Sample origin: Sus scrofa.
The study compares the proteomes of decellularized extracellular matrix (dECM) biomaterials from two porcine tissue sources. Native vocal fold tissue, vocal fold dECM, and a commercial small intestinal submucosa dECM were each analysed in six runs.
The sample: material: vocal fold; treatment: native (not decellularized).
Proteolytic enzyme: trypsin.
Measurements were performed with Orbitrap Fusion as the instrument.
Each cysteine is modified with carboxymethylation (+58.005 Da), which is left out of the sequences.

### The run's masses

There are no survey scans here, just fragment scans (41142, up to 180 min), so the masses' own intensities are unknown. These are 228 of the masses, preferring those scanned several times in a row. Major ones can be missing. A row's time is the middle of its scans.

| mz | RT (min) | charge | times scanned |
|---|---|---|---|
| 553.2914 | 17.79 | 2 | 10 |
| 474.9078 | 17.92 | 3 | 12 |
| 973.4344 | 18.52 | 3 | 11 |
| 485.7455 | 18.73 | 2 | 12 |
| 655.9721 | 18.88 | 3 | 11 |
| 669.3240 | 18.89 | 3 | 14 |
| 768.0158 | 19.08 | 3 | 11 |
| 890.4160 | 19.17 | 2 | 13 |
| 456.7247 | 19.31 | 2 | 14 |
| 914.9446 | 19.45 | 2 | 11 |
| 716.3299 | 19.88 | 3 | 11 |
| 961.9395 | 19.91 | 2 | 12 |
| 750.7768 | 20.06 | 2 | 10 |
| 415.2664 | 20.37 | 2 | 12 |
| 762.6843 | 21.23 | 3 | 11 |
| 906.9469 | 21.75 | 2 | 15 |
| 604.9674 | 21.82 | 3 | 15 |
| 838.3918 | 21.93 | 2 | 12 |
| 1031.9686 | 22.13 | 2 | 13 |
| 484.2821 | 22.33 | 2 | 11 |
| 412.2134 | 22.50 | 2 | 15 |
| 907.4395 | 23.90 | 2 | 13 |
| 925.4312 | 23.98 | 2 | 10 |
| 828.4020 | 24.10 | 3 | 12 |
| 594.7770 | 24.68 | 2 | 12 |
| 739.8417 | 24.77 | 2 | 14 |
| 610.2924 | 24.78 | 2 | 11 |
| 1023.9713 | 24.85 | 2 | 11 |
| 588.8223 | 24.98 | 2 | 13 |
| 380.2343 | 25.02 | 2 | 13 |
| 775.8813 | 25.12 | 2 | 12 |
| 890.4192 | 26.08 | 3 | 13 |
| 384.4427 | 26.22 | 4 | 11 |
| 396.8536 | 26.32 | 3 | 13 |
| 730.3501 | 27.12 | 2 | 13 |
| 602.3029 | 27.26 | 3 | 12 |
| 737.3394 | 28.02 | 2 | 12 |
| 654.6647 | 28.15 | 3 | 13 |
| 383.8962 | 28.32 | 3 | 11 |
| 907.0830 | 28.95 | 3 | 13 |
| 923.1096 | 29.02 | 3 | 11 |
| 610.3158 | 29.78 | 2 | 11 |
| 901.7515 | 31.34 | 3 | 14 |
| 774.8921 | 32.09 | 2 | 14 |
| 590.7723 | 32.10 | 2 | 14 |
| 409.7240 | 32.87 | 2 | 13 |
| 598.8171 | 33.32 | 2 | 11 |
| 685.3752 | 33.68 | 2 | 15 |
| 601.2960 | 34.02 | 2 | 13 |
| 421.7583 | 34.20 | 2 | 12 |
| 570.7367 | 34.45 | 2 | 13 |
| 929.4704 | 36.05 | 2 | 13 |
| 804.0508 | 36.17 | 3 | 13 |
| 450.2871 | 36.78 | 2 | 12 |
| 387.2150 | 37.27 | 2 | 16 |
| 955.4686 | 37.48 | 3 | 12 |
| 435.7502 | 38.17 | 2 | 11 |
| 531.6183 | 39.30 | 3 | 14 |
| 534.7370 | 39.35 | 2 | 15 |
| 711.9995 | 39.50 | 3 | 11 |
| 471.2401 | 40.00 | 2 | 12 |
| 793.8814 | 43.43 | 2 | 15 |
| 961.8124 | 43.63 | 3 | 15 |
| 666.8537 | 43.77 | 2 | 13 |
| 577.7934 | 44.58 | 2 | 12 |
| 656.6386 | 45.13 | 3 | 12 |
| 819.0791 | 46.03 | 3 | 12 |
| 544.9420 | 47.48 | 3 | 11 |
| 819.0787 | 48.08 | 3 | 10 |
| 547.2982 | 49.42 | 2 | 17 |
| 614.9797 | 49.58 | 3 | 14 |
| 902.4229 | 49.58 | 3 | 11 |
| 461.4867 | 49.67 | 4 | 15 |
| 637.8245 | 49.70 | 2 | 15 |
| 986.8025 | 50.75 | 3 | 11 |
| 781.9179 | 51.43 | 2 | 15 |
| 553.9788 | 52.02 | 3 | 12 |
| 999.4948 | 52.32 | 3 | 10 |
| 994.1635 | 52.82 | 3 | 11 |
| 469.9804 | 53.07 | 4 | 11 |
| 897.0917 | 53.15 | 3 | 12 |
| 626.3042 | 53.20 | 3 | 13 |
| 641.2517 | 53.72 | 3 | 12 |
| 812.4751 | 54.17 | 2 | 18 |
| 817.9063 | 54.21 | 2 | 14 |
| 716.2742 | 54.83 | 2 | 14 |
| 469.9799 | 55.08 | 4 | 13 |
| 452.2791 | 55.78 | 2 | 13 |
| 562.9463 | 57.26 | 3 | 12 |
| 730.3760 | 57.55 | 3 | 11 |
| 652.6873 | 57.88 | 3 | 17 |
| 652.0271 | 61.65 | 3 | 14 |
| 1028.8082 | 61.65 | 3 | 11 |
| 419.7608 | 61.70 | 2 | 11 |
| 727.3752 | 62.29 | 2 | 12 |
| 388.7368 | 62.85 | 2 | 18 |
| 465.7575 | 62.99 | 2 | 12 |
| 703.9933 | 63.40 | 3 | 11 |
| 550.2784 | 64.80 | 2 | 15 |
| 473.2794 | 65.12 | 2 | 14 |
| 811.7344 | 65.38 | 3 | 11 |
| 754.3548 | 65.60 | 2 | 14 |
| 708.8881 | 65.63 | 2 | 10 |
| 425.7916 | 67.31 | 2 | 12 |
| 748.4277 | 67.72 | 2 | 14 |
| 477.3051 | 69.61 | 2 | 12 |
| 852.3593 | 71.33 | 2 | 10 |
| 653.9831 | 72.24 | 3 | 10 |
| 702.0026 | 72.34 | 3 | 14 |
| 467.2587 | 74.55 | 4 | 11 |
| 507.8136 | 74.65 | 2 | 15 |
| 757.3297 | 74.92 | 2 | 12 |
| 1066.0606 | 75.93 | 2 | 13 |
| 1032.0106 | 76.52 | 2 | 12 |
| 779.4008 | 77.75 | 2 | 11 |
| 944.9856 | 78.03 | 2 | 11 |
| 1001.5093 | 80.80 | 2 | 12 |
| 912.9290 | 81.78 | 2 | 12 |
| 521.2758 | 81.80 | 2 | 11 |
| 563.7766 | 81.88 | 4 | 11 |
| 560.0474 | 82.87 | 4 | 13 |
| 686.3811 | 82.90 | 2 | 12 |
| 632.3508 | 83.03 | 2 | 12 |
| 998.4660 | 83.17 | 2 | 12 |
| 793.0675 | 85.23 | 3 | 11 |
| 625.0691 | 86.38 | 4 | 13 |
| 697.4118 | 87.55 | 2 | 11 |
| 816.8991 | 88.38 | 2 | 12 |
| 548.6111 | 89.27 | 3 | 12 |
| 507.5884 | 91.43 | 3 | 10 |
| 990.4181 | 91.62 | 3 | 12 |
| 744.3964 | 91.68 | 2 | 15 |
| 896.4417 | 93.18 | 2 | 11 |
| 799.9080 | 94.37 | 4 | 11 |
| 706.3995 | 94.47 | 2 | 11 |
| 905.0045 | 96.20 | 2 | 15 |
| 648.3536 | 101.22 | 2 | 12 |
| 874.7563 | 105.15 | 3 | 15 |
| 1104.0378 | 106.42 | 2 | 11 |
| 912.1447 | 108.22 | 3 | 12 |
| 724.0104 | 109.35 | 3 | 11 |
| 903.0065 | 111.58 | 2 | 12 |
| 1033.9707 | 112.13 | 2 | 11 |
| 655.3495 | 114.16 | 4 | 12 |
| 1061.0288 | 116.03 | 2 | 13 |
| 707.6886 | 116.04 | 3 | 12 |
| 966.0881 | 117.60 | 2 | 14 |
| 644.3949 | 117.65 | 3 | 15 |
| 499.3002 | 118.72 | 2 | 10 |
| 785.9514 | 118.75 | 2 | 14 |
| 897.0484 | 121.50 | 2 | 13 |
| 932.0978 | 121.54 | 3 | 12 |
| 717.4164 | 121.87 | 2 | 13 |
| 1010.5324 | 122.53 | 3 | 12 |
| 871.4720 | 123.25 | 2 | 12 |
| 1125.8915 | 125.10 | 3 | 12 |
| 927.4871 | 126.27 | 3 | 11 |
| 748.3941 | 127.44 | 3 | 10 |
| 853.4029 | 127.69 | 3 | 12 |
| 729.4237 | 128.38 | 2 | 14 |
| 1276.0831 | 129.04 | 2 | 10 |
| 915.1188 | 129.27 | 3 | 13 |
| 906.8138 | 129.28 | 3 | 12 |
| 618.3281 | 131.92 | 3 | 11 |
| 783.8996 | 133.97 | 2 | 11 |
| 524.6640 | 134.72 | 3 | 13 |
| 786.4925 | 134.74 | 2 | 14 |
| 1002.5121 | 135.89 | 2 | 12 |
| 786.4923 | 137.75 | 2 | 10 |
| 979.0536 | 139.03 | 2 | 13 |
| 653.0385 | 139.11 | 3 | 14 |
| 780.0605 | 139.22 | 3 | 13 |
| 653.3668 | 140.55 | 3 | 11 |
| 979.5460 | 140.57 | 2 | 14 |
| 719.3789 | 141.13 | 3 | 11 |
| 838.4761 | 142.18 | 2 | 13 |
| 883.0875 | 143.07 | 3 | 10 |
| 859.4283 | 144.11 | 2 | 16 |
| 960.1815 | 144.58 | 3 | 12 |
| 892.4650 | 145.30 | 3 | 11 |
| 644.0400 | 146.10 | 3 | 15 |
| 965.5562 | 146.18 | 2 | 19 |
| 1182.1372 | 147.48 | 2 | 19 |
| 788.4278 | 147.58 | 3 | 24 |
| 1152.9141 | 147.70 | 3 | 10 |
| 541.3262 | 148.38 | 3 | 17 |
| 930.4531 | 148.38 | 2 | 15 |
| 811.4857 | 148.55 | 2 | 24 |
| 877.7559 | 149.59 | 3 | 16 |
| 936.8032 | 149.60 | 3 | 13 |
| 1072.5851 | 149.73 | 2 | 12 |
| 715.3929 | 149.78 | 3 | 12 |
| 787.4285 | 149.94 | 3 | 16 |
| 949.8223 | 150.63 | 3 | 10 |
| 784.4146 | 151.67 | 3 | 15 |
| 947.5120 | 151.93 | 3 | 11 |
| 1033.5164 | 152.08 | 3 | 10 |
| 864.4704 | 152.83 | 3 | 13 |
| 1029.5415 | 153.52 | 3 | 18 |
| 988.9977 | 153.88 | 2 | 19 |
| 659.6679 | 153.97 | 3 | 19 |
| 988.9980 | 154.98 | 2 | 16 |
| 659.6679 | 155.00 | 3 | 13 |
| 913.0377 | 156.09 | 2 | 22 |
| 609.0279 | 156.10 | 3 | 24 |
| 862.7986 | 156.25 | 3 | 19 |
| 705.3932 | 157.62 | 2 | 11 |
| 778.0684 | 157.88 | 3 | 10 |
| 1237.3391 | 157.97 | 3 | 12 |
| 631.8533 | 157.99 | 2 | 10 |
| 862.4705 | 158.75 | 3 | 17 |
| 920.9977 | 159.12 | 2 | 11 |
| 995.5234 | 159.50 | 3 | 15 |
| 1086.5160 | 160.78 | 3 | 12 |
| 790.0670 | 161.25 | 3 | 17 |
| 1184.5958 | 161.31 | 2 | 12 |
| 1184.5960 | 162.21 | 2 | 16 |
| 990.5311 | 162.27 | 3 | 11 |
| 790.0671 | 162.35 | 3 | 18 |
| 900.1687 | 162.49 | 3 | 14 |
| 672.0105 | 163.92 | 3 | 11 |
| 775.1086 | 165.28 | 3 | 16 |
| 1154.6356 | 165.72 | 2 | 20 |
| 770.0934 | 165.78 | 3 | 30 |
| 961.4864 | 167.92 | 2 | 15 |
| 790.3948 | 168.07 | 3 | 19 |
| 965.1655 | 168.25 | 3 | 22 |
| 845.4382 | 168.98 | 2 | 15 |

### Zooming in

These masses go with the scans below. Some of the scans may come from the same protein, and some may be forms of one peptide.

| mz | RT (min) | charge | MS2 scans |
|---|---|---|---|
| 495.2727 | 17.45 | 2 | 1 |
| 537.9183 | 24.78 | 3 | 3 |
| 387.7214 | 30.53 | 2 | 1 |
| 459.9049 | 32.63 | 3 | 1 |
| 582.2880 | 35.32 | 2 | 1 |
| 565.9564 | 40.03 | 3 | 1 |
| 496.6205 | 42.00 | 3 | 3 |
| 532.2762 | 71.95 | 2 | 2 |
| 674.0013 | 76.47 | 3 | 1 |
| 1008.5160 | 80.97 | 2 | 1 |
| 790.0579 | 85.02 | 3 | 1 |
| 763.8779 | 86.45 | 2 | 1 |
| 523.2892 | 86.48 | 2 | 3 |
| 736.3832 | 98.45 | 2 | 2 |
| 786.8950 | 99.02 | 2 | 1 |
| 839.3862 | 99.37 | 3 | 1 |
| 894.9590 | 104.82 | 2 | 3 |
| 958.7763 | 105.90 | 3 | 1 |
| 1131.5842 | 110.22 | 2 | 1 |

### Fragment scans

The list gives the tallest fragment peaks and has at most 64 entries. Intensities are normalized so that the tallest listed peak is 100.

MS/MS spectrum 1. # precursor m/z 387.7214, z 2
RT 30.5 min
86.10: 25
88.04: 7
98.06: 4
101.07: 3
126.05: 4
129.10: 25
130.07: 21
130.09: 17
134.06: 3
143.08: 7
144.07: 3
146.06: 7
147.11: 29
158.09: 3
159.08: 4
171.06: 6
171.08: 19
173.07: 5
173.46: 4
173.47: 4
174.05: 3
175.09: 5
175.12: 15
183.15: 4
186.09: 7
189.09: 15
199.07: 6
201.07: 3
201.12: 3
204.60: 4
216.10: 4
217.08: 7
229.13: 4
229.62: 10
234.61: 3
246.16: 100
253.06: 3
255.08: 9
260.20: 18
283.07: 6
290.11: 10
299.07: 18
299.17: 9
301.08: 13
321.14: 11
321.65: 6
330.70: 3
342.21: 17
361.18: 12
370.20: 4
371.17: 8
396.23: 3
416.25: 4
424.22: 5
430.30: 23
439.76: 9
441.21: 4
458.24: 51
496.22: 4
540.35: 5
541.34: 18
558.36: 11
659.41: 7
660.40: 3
Identified fragments:
147.11	y1
260.20	y2
430.30	y4
558.36	y5
217.08	b2
129.10	y1-H2O
130.09	y1-NH3
541.34	y5-NH3
199.07	b2-H2O
189.09	a2
299.17	internal-QGI
86.10	L/I immonium
101.07	Q immonium
Sequences that fit:
#1 (fo)-TSQGIIK, 0.55
#2 TS(fo)QGIIK, 0.25
#3 T(fo)SQGIIK, 0.05
From: Titin (A0A480SN35)

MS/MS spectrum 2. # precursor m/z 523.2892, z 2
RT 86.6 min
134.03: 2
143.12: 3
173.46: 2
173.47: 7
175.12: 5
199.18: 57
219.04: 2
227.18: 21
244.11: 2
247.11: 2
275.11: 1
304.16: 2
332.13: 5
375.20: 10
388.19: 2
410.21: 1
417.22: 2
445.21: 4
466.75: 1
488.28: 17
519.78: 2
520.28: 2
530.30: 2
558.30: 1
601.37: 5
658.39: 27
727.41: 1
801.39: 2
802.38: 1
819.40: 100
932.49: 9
Identified fragments:
175.12	y1
304.16	y2
375.20	y3
488.28	y4
601.37	y5
658.39	y6
819.40	y7
410.21	y7++
932.49	y8
466.75	y8++
227.18	b2
388.19	b3
445.21	b4
558.30	b5
801.39	y7-H2O
802.38	y7-NH3
199.18	a2
417.22	a4
530.30	a5
219.04	internal-CG
247.11	internal-LC-CO
275.11	internal-LC
332.13	internal-LCG
Sequences that fit:
#1 LLCGLLAER, 0.99
From: Macrophage migration inhibitory factor (MIF, P80928)

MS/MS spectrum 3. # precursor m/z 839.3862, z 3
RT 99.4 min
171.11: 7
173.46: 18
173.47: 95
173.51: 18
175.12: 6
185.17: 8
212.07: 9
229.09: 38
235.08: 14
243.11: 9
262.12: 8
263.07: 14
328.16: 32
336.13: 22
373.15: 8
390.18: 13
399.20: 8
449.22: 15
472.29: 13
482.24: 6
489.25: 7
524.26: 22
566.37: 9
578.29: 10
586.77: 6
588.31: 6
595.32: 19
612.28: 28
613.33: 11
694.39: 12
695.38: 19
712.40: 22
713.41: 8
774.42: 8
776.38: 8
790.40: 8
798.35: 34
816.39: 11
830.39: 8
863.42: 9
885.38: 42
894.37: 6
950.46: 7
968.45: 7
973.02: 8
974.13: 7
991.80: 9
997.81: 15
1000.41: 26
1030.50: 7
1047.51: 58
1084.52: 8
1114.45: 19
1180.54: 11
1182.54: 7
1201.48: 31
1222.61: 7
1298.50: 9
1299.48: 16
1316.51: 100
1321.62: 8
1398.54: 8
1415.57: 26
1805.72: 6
Identified fragments:
175.12	y1
336.13	y2
449.22	y3
612.28	y4
798.35	y6
885.38	y7
1000.41	y8
1114.45	y9
1201.48	y10
1316.51	y11
1415.57	y12
229.09	b2
328.16	b3
399.20	b4
613.33	b6
712.40	b7
1298.50	y11-H2O
1299.48	y11-NH3
1398.54	y12-NH3
894.37	y15-NH3++
212.07	b2-NH3
482.24	b5-H2O
595.32	b6-H2O
694.39	b7-H2O
695.38	b7-NH3
171.11	internal-VA
243.11	internal-NQ
262.12	internal-FN
390.18	internal-FNQ
489.25	internal-VFNQ
Sequences that fit:
#1 NNVATLVFNQVDSNDSGEYICR, 0.99
From: Titin (A0A480SN35)

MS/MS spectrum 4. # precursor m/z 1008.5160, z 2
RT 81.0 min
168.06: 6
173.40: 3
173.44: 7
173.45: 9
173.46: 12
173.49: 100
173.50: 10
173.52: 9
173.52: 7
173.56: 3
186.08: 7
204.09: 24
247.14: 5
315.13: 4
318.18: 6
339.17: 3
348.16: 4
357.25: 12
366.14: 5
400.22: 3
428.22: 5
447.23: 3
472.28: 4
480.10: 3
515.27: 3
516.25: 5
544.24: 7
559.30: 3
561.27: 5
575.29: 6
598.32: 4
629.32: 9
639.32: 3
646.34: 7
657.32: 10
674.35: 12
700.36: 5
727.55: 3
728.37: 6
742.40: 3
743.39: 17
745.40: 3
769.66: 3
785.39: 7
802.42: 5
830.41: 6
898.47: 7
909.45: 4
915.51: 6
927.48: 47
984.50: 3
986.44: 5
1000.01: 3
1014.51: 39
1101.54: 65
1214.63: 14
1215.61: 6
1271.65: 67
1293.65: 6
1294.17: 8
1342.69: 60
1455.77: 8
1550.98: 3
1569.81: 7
Identified fragments:
357.25	y3
472.28	y4
646.34	y6
743.39	y7
830.41	y8
927.48	y9
1014.51	y10
1101.54	y11
1214.63	y12
1271.65	y13
1342.69	y14
1455.77	y15
1569.81	y16
247.14	b2
318.18	b3
447.23	b4
561.27	b5
674.35	b6
802.42	b8
915.51	b9
629.32	y6-NH3
544.24	b5-NH3
657.32	b6-NH3
728.37	b7-NH3
785.39	b8-NH3
898.47	b9-NH3
1000.01	parent-NH3++
315.13	internal-AEN
348.16	internal-FAE
428.22	internal-AENL
Sequences that fit:
#1 VFAENLAGLSSPSPSSDPIK, 0.99
From: Titin (A0A480SN35)

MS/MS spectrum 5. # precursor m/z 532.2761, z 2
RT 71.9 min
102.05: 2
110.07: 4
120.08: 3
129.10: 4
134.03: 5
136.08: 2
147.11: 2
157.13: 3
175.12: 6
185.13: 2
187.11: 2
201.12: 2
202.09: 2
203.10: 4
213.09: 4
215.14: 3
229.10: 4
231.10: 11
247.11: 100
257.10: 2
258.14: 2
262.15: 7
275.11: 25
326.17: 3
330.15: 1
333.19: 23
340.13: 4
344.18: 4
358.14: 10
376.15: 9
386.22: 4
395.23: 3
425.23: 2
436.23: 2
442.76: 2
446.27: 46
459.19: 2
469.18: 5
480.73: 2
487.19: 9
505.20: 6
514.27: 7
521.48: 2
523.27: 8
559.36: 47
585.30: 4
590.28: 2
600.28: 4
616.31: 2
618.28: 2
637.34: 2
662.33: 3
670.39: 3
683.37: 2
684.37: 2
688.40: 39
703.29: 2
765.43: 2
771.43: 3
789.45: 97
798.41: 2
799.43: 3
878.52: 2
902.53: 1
Identified fragments:
175.12	y1
262.15	y2
333.19	y3
446.27	y4
559.36	y5
688.40	y6
789.45	y7
395.23	y7++
902.53	y8
275.11	b2
376.15	b3
505.20	b4
618.28	b5
670.39	y6-H2O
771.43	y7-H2O
386.22	y7-H2O++
442.76	y8-H2O++
257.10	b2-H2O
358.14	b3-H2O
487.19	b4-H2O
134.03	a1
247.11	a2
590.28	a5
523.27	parent-H2O++
157.13	internal-LA-CO
185.13	internal-LA
203.10	internal-TE-CO
213.09	internal-TE-H2O
215.14	internal-LT
231.10	internal-TE
326.17	internal-LTE-H2O
344.18	internal-LTE
102.05	E immonium
Sequences that fit:
#1 CLTEILASR, 0.99
From: Annexin (A0A8D0RSK3)

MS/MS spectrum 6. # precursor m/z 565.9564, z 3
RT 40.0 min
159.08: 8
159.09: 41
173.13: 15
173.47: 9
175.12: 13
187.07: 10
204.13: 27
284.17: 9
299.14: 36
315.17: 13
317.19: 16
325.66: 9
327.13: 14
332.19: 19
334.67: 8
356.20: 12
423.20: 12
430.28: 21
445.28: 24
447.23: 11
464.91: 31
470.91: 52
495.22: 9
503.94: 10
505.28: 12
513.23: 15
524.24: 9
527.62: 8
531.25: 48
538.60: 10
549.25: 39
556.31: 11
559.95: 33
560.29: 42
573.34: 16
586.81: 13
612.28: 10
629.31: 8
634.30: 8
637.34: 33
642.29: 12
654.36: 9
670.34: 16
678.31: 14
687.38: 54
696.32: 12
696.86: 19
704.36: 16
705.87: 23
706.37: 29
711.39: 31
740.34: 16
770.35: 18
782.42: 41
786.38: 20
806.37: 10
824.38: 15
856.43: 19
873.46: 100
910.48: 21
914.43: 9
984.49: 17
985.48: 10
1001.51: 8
Identified fragments:
175.12	y1
317.19	y3
430.28	y4
284.17	y5++
654.36	y6
711.39	y7
356.20	y7++
782.42	y8
910.48	y9
505.28	y10++
586.81	y11++
637.34	y12++
705.87	y13++
470.91	y13+++
503.94	y14+++
527.62	y15+++
187.07	b2
423.20	b4
524.24	b5
786.38	b7
914.43	b8
985.48	b9
447.23	y9-NH3++
696.86	y13-H2O++
513.23	b10-NH3++
159.08	a2
559.95	parent-H2O+++
560.29	parent-NH3+++
706.37	y13++ 13C
Sequences that fit:
#1 N(deam)AVHTYVQAGSHLAAR, 0.98
From: Catalase (CAT, O62839)

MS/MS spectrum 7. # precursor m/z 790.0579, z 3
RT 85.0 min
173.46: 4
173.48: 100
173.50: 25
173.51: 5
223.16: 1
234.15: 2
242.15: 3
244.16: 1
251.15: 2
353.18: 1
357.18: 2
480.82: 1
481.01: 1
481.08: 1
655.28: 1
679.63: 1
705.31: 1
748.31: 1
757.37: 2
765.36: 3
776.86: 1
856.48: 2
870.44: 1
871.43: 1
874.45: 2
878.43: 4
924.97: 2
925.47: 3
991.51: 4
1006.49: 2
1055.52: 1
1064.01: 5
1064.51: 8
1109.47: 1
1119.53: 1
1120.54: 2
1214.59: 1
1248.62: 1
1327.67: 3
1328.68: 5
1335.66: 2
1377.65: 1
Identified fragments:
234.15	y2
765.36	y6
878.43	y7
991.51	y8
874.45	y15++
924.97	y16++
1006.49	y17++
1064.01	y18++
242.15	b2
357.18	b3
1377.65	b12
1119.53	y19-NH3++
925.47	y16++ 13C
1064.51	y18++ 13C
Sequences that fit:
#1 LQDYTGVEKDEVILQCEISK, 0.90
From: Titin (A0A480SN35)

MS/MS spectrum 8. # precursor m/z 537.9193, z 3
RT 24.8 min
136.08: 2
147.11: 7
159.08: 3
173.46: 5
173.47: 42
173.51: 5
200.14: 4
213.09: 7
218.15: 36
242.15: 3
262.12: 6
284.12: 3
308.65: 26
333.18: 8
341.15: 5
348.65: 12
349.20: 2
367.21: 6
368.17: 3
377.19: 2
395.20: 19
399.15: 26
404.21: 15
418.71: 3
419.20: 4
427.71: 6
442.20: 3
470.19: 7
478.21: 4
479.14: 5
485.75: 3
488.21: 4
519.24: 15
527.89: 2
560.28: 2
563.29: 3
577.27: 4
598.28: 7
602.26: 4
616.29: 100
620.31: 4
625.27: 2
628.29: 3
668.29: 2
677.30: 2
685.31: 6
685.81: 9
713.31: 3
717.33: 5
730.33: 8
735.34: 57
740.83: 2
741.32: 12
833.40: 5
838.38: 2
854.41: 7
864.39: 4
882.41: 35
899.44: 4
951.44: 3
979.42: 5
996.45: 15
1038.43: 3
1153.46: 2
Identified fragments:
147.11	y1
218.15	y2
333.18	y3
404.21	y4
519.24	y5
616.29	y6
308.65	y6++
730.33	y7
159.08	b2
395.20	b4
563.29	b6
620.31	b7
735.34	b8
368.17	b8++
882.41	b9
996.45	b10
200.14	y2-H2O
598.28	y6-H2O
713.31	y7-NH3
488.21	y9-NH3++
377.19	b4-H2O
717.33	b8-H2O
864.39	b9-H2O
979.42	b10-NH3
367.21	a4
854.41	a9
213.09	internal-PD
262.12	internal-FN
284.12	internal-PDA
341.15	internal-PAGD
399.15	internal-PDAD
470.19	internal-PDADA
602.26	internal-PAGDFN
Sequences that fit:
#1 GTVHPAGDFNPDADAK, 0.99
From: Annexin (A0A8D0RSK3)

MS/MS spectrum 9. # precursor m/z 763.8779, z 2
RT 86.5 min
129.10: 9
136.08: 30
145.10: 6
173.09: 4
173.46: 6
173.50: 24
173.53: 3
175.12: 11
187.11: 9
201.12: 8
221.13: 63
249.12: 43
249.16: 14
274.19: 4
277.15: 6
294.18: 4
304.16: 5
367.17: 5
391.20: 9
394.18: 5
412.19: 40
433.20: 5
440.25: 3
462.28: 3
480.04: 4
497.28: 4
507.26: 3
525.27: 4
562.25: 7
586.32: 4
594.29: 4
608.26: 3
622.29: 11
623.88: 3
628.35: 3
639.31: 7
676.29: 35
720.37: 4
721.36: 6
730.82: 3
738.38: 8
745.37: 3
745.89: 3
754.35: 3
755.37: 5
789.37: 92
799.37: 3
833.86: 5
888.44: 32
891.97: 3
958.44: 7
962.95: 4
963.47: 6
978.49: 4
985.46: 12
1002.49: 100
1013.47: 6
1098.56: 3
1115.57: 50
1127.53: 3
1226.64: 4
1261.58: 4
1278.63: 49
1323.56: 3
Identified fragments:
175.12	y1
304.16	y2
433.20	y3
562.25	y4
676.29	y5
789.37	y6
888.44	y7
1002.49	y8
1115.57	y9
1278.63	y10
249.12	b2
412.19	b3
525.27	b4
639.31	b5
738.38	b6
985.46	y8-NH3
394.18	b3-H2O
507.26	b4-H2O
622.29	b5-NH3
720.37	b6-H2O
721.36	b6-NH3
221.13	a2
497.28	a4
755.37	parent-NH3++
249.16	internal-YL-CO
277.15	internal-YL
391.20	internal-YLN
136.08	Y immonium
Sequences that fit:
#1 TFYLNVLNEEER, 0.99
From: Catalase (CAT, O62839)

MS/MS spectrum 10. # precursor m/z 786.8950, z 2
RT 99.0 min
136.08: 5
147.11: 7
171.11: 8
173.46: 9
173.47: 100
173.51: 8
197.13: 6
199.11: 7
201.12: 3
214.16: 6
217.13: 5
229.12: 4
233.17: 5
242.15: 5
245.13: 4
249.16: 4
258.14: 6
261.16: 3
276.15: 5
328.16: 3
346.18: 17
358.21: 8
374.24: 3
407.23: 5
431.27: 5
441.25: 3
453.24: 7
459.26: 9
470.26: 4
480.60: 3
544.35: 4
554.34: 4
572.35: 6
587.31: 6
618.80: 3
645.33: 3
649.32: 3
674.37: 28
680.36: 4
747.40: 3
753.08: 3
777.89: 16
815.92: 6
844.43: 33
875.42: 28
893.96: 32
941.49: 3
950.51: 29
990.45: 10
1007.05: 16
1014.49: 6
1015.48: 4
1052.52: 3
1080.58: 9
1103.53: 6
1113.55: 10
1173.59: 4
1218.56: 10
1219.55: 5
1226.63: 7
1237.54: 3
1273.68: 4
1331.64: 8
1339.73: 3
Identified fragments:
147.11	y1
649.32	y5
875.42	y7
990.45	y8
1103.53	y9
1218.56	y10
1331.64	y11
242.15	b2
470.26	b4
453.24	b4-NH3
680.36	b6-H2O
214.16	a2
777.89	parent-H2O++
Sequences that fit:
#1 QLLDLDPEVECLK, 0.99
From: Golgi phosphoprotein 3 (GOLPH3, M3V855)
Likely also present: TPFLLVGTQIDLRDDPSTIEK (3+), giving b2 199.11, y2 276.15, b3 346.18, b4 459.26, b5 572.35, y6 674.37

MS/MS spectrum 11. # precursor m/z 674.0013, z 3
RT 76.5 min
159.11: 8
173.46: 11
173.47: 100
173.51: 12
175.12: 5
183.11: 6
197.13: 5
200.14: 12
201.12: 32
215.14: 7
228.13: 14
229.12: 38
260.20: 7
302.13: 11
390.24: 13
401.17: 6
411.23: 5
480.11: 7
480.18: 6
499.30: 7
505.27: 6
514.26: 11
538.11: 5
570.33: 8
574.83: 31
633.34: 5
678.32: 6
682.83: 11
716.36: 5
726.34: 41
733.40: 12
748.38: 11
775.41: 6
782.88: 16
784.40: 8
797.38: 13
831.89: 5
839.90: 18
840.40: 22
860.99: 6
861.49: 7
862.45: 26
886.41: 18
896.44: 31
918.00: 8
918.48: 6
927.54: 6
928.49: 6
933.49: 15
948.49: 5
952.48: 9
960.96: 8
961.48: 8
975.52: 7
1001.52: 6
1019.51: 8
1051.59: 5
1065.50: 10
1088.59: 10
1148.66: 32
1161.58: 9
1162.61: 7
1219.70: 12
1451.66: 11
Identified fragments:
390.24	y4
505.27	y5
748.38	y7
1088.59	y10
682.83	y12++
1451.66	y13
726.34	y13++
782.88	y14++
839.90	y15++
896.44	y16++
960.96	y17++
229.12	b2
201.12	a2
840.40	y15++ 13C
Sequences that fit:
#1 VELNISCDNLLDKDVGSK, 0.99
From: Copine-3 (WWP1, A0A8D1GC38)

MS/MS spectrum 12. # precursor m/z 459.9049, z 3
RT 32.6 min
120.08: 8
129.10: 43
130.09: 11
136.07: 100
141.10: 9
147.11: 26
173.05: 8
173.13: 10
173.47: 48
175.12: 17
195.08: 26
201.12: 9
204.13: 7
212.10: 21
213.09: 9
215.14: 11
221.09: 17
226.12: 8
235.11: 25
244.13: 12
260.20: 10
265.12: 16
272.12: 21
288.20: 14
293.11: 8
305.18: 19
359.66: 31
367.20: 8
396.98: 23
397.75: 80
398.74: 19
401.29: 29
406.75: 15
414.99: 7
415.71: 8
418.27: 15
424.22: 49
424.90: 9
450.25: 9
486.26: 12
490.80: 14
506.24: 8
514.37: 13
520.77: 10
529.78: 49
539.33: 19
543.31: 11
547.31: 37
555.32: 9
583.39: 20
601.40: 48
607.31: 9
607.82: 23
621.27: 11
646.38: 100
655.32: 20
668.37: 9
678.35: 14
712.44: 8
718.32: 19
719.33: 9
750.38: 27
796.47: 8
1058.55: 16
Identified fragments:
147.11	y1
260.20	y2
712.44	y6
486.26	y9++
1058.55	y10
529.78	y10++
607.82	y12++
221.09	b2
129.10	y1-H2O
130.09	y1-NH3
520.77	y10-H2O++
226.12	internal-GVS-H2O
244.13	internal-GVS
136.07	Y immonium
Sequences that fit:
#1 YGVSGSDHTLTIK, 0.99
From: Titin (A0A480SN35)
Likely also present: DGVVEITGK (2+), giving b2 173.05, y2 204.13, b3 272.12, y3 305.18, y4 418.27, y5 547.31, y6 646.38

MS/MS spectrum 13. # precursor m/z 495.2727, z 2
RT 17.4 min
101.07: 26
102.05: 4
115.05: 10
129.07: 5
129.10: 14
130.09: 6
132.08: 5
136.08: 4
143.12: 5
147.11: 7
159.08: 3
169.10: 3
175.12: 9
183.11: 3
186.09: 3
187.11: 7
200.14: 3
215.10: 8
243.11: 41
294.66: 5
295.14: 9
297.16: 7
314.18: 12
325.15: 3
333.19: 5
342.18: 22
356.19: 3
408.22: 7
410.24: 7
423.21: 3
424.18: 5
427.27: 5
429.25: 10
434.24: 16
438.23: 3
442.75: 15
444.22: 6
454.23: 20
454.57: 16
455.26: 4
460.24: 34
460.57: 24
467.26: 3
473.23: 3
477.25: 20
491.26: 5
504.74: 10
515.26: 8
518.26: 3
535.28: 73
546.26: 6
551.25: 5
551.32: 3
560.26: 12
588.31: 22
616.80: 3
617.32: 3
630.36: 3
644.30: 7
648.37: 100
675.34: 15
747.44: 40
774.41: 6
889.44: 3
Identified fragments:
175.12	y1
333.19	y3
434.24	y4
535.28	y5
648.37	y6
747.44	y7
115.05	b2
243.11	b3
342.18	b4
455.26	b5
518.26	y5-NH3
630.36	y6-H2O
429.25	y8-H2O++
325.15	b4-NH3
438.23	b5-NH3
314.18	a4
427.27	a5
159.08	internal-SA
186.09	internal-GQ
101.07	Q immonium
Sequences that fit:
#1 GGQVITTSAR, 0.99
From: Titin (A0A480SN35)
Likely also present: VDVSPTSQR (2+), giving b2 215.10, y4 491.26, y5 588.31, y6 675.34, y7 774.41, y8 889.44

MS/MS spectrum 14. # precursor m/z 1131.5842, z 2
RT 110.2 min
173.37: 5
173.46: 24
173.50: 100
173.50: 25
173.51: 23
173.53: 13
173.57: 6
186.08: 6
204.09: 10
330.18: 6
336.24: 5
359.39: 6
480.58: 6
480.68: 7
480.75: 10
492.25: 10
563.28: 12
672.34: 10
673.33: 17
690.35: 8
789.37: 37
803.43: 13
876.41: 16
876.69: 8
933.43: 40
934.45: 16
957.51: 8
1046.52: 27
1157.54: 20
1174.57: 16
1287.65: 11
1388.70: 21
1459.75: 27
Identified fragments:
492.25	y5
563.28	y6
789.37	y8
876.41	y9
933.43	y10
1046.52	y11
1174.57	y12
1287.65	y13
1388.70	y14
1459.75	y15
690.35	b6
803.43	b7
1157.54	y12-NH3
330.18	b3-H2O
672.34	b6-H2O
673.33	b6-NH3
957.51	b9-H2O
Sequences that fit:
#1 ISFIDNIATLQLGSPEASNSGK, 0.99
From: Titin (A0A480SN35)

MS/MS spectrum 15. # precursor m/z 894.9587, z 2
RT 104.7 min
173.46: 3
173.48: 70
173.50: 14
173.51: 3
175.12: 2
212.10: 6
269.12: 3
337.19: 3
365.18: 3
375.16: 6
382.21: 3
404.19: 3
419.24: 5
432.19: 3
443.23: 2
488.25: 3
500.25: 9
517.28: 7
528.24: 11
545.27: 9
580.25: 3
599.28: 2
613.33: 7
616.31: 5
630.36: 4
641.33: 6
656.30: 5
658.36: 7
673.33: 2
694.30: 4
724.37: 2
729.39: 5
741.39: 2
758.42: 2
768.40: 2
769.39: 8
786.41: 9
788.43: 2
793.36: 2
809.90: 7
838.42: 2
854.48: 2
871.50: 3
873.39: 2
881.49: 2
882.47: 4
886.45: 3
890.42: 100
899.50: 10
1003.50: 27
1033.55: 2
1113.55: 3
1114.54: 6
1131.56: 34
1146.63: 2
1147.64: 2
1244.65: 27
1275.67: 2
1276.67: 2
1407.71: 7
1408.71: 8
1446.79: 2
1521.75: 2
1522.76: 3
Identified fragments:
175.12	y1
419.24	y3
580.25	y4
694.30	y5
793.36	y6
890.42	y7
1003.50	y8
1131.56	y9
1244.65	y10
1407.71	y11
1521.75	y12
809.90	y13++
838.42	y14++
382.21	b4
545.27	b5
658.36	b6
786.41	b7
899.50	b8
873.39	y7-NH3
1114.54	y9-NH3
365.18	b4-NH3
528.24	b5-NH3
641.33	b6-NH3
768.40	b7-H2O
769.39	b7-NH3
881.49	b8-H2O
882.47	b8-NH3
517.28	a5
630.36	a6
758.42	a7
871.50	a8
886.45	parent-NH3++
212.10	internal-PN
269.12	internal-GPN
375.16	internal-PNY
432.19	internal-GPNY
488.25	internal-PNYL
616.31	internal-PNYLQ
729.39	internal-PNYLQI
1408.71	y11 13C
1522.76	y12 13C
Sequences that fit:
#1 LGPNYLQIPVNCPFR, 0.99
From: a variant or close relative of Catalase (CAT, O62839)

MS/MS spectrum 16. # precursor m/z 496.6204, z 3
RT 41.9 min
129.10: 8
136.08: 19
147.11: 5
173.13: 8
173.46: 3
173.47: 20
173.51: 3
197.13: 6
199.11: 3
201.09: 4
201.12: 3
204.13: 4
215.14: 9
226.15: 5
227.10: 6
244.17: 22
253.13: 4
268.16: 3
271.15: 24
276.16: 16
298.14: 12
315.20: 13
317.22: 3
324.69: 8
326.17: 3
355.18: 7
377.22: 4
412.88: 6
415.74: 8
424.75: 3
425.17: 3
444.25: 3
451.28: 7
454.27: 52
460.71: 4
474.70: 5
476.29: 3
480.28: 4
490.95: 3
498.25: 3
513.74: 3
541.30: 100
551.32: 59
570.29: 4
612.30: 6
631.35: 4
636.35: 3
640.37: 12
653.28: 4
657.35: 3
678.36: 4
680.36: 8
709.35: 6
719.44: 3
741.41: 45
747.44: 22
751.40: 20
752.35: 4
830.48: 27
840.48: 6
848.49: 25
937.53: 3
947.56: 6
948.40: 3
Identified fragments:
147.11	y1
244.17	y2
315.20	y3
444.25	y4
541.30	y5
271.15	y5++
640.37	y6
741.41	y7
840.48	y8
937.53	y9
226.15	b2
454.27	b4
551.32	b5
276.16	b5++
324.69	b6++
747.44	b7
848.49	b8
424.75	b8++
947.56	b9
129.10	y1-H2O
631.35	b6-NH3
830.48	b8-H2O
415.74	b8-H2O++
719.44	a7
173.13	internal-VT-CO
197.13	internal-VP
199.11	internal-PE-CO
201.09	internal-EA
201.12	internal-VT
227.10	internal-PE
298.14	internal-PEA
326.17	internal-PEV
Sequences that fit:
#1 KPEVPPVTVPEAPK, 0.99
From: Titin (A0A480SN35)
Likely also present: EIAEAYLGK (2+), giving y2 204.13, y3 317.22, y4 480.28, y6 680.36, y7 751.40

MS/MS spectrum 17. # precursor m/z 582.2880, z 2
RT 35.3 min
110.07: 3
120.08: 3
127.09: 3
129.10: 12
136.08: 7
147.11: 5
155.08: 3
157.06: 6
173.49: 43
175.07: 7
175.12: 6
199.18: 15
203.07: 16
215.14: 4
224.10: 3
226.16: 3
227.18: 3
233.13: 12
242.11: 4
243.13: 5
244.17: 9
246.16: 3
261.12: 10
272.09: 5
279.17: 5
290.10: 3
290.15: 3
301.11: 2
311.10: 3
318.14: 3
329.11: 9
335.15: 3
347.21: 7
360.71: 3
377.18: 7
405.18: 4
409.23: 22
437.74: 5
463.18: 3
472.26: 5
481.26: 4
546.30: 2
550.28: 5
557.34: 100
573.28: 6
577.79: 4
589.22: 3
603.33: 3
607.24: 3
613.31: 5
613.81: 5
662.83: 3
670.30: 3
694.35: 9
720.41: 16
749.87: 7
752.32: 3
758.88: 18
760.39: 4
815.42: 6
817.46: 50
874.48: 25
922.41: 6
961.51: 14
Identified fragments:
175.12	y1
246.16	y2
347.21	y3
557.34	y5
279.17	y5++
720.41	y6
360.71	y6++
817.46	y7
409.23	y7++
874.48	y8
437.74	y8++
961.51	y9
481.26	y9++
203.07	b2
290.10	b3
607.24	b6
472.26	y9-H2O++
272.09	b3-H2O
329.11	b4-H2O
589.22	b6-H2O
175.07	a2
127.09	internal-GP-CO
155.08	internal-GP
215.14	internal-LT
224.10	internal-SGP-H2O
233.13	internal-PY-CO
242.11	internal-SGP
261.12	internal-PY
318.14	internal-GPY
405.18	internal-SGPY
136.08	Y immonium
Sequences that fit:
#1 SDSGPYPLTAR, 0.99
From: Titin (A0A480SN35)

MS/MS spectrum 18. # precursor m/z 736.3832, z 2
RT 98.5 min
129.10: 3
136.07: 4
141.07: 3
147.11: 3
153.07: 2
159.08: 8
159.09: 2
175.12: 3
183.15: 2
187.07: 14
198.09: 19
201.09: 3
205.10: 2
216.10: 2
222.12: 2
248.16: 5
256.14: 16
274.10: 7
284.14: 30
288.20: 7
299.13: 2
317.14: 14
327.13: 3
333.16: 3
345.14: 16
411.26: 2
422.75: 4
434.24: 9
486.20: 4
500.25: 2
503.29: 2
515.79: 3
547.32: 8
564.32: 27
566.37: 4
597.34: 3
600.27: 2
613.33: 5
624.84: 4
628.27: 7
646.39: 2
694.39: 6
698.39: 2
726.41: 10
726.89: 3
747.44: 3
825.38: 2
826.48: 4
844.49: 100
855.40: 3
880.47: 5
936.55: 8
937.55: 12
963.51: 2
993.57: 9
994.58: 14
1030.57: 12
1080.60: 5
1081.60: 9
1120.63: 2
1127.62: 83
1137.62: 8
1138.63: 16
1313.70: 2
Identified fragments:
147.11	y1
248.16	y2
434.24	y3
547.32	y4
646.39	y5
747.44	y6
844.49	y7
422.75	y7++
1030.57	y8
515.79	y8++
1127.62	y9
564.32	y9++
159.08	b2
216.10	b3
345.14	b4
628.27	b6
129.10	y1-H2O
826.48	y7-H2O
141.07	b2-H2O
198.09	b3-H2O
327.13	b4-H2O
317.14	a4
600.27	a6
187.07	internal-GE
256.14	internal-PW-CO
274.10	internal-SGE
284.14	internal-PW
411.26	internal-PTVL
597.34	internal-PTVLW
694.39	internal-PWPTVL
698.39	internal-PTVLWT
159.09	W immonium
Sequences that fit:
#1 ASGEPWPTVLWTK, 0.99
From: Titin (A0A480SN35)

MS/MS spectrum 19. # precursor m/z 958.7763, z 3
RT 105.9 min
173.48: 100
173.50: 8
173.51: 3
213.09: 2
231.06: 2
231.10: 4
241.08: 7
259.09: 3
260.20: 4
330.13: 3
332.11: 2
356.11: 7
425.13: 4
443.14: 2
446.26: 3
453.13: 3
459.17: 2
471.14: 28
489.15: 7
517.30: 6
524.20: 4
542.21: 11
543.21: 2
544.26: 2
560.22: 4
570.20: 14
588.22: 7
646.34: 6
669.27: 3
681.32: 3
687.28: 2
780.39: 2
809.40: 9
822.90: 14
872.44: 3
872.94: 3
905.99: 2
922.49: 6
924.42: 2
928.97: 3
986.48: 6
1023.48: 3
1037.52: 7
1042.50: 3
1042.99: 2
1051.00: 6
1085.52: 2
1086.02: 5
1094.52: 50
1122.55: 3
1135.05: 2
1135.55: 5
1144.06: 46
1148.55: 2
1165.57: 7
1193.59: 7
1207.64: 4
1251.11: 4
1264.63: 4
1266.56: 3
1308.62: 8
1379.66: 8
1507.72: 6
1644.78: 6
Identified fragments:
260.20	y2
446.26	y4
517.30	y5
646.34	y6
809.40	y7
922.49	y8
1037.52	y9
1165.57	y10
1264.63	y11
1379.66	y12
1507.72	y13
1644.78	y14
822.90	y14++
872.44	y15++
928.97	y16++
986.48	y17++
1051.00	y18++
1094.52	y19++
1144.06	y20++
1193.59	y21++
1251.11	y22++
1308.62	y23++
259.09	b2
489.15	b4
588.22	b5
687.28	b6
1148.55	y10-NH3
1085.52	y19-H2O++
1086.02	y19-NH3++
1135.05	y20-H2O++
1135.55	y20-NH3++
241.08	b2-H2O
356.11	b3-H2O
471.14	b4-H2O
570.20	b5-H2O
669.27	b6-H2O
231.10	a2
560.22	a5
231.06	internal-DD
330.13	internal-DDV
332.11	internal-SED
459.17	internal-EDDV
872.94	y15++ 13C
Sequences that fit:
#1 EEDDVVSEDLVHQDVQDLYEAGELK, 0.99
From: Annexin (A0A8D0RSK3)

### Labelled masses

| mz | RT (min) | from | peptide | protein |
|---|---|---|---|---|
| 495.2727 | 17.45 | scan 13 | GGQVITTSAR | Titin (A0A480SN35) |
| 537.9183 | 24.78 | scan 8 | GTVHPAGDFNPDADAK | Annexin (A0A8D0RSK3) |
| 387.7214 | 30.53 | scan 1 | (fo)-TSQGIIK (site uncertain) | Titin (A0A480SN35) |
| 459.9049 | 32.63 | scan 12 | YGVSGSDHTLTIK | Titin (A0A480SN35) |
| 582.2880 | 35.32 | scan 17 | SDSGPYPLTAR | Titin (A0A480SN35) |
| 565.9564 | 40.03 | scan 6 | N(deam)AVHTYVQAGSHLAAR | CAT |
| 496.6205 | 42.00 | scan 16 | KPEVPPVTVPEAPK | Titin (A0A480SN35) |
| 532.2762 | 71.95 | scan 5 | CLTEILASR | Annexin (A0A8D0RSK3) |
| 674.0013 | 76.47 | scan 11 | VELNISCDNLLDKDVGSK | WWP1 |
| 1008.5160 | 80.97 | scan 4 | VFAENLAGLSSPSPSSDPIK | Titin (A0A480SN35) |
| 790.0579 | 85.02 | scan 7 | LQDYTGVEKDEVILQCEISK | Titin (A0A480SN35) |
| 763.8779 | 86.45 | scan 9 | TFYLNVLNEEER | CAT |
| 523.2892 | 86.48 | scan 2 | LLCGLLAER | MIF |
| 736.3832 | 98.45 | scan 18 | ASGEPWPTVLWTK | Titin (A0A480SN35) |
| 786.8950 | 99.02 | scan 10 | QLLDLDPEVECLK | GOLPH3 |
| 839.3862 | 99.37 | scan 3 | NNVATLVFNQVDSNDSGEYICR | Titin (A0A480SN35) |
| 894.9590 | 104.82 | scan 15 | LGPNYLQIPVNCPFR | a variant or close relative of CAT |
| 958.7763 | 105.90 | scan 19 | EEDDVVSEDLVHQDVQDLYEAGELK | Annexin (A0A8D0RSK3) |
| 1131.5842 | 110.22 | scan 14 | ISFIDNIATLQLGSPEASNSGK | Titin (A0A480SN35) |

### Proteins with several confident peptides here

- Scans 1, 3, 4, 7, 12, 13, 14, 16, 17 and 18: 10 peptides of Titin (A0A480SN35). These scans cover residues 2067-2088, 3480-3501, 5430-5443, 6799-6818, 12552-12571, 15906-15916, 27372-27381, 27665-27677, 27875-27887 and 27903-27909 of its 28113 residues.
- Scans 5, 8 and 19: 3 peptides of Annexin (A0A8D0RSK3). These scans cover residues 117-125, 170-194 and 358-373 of its 676 residues.
- Scans 6, 9 and 15: 3 peptides of Catalase (CAT, O62839) or of its close relatives.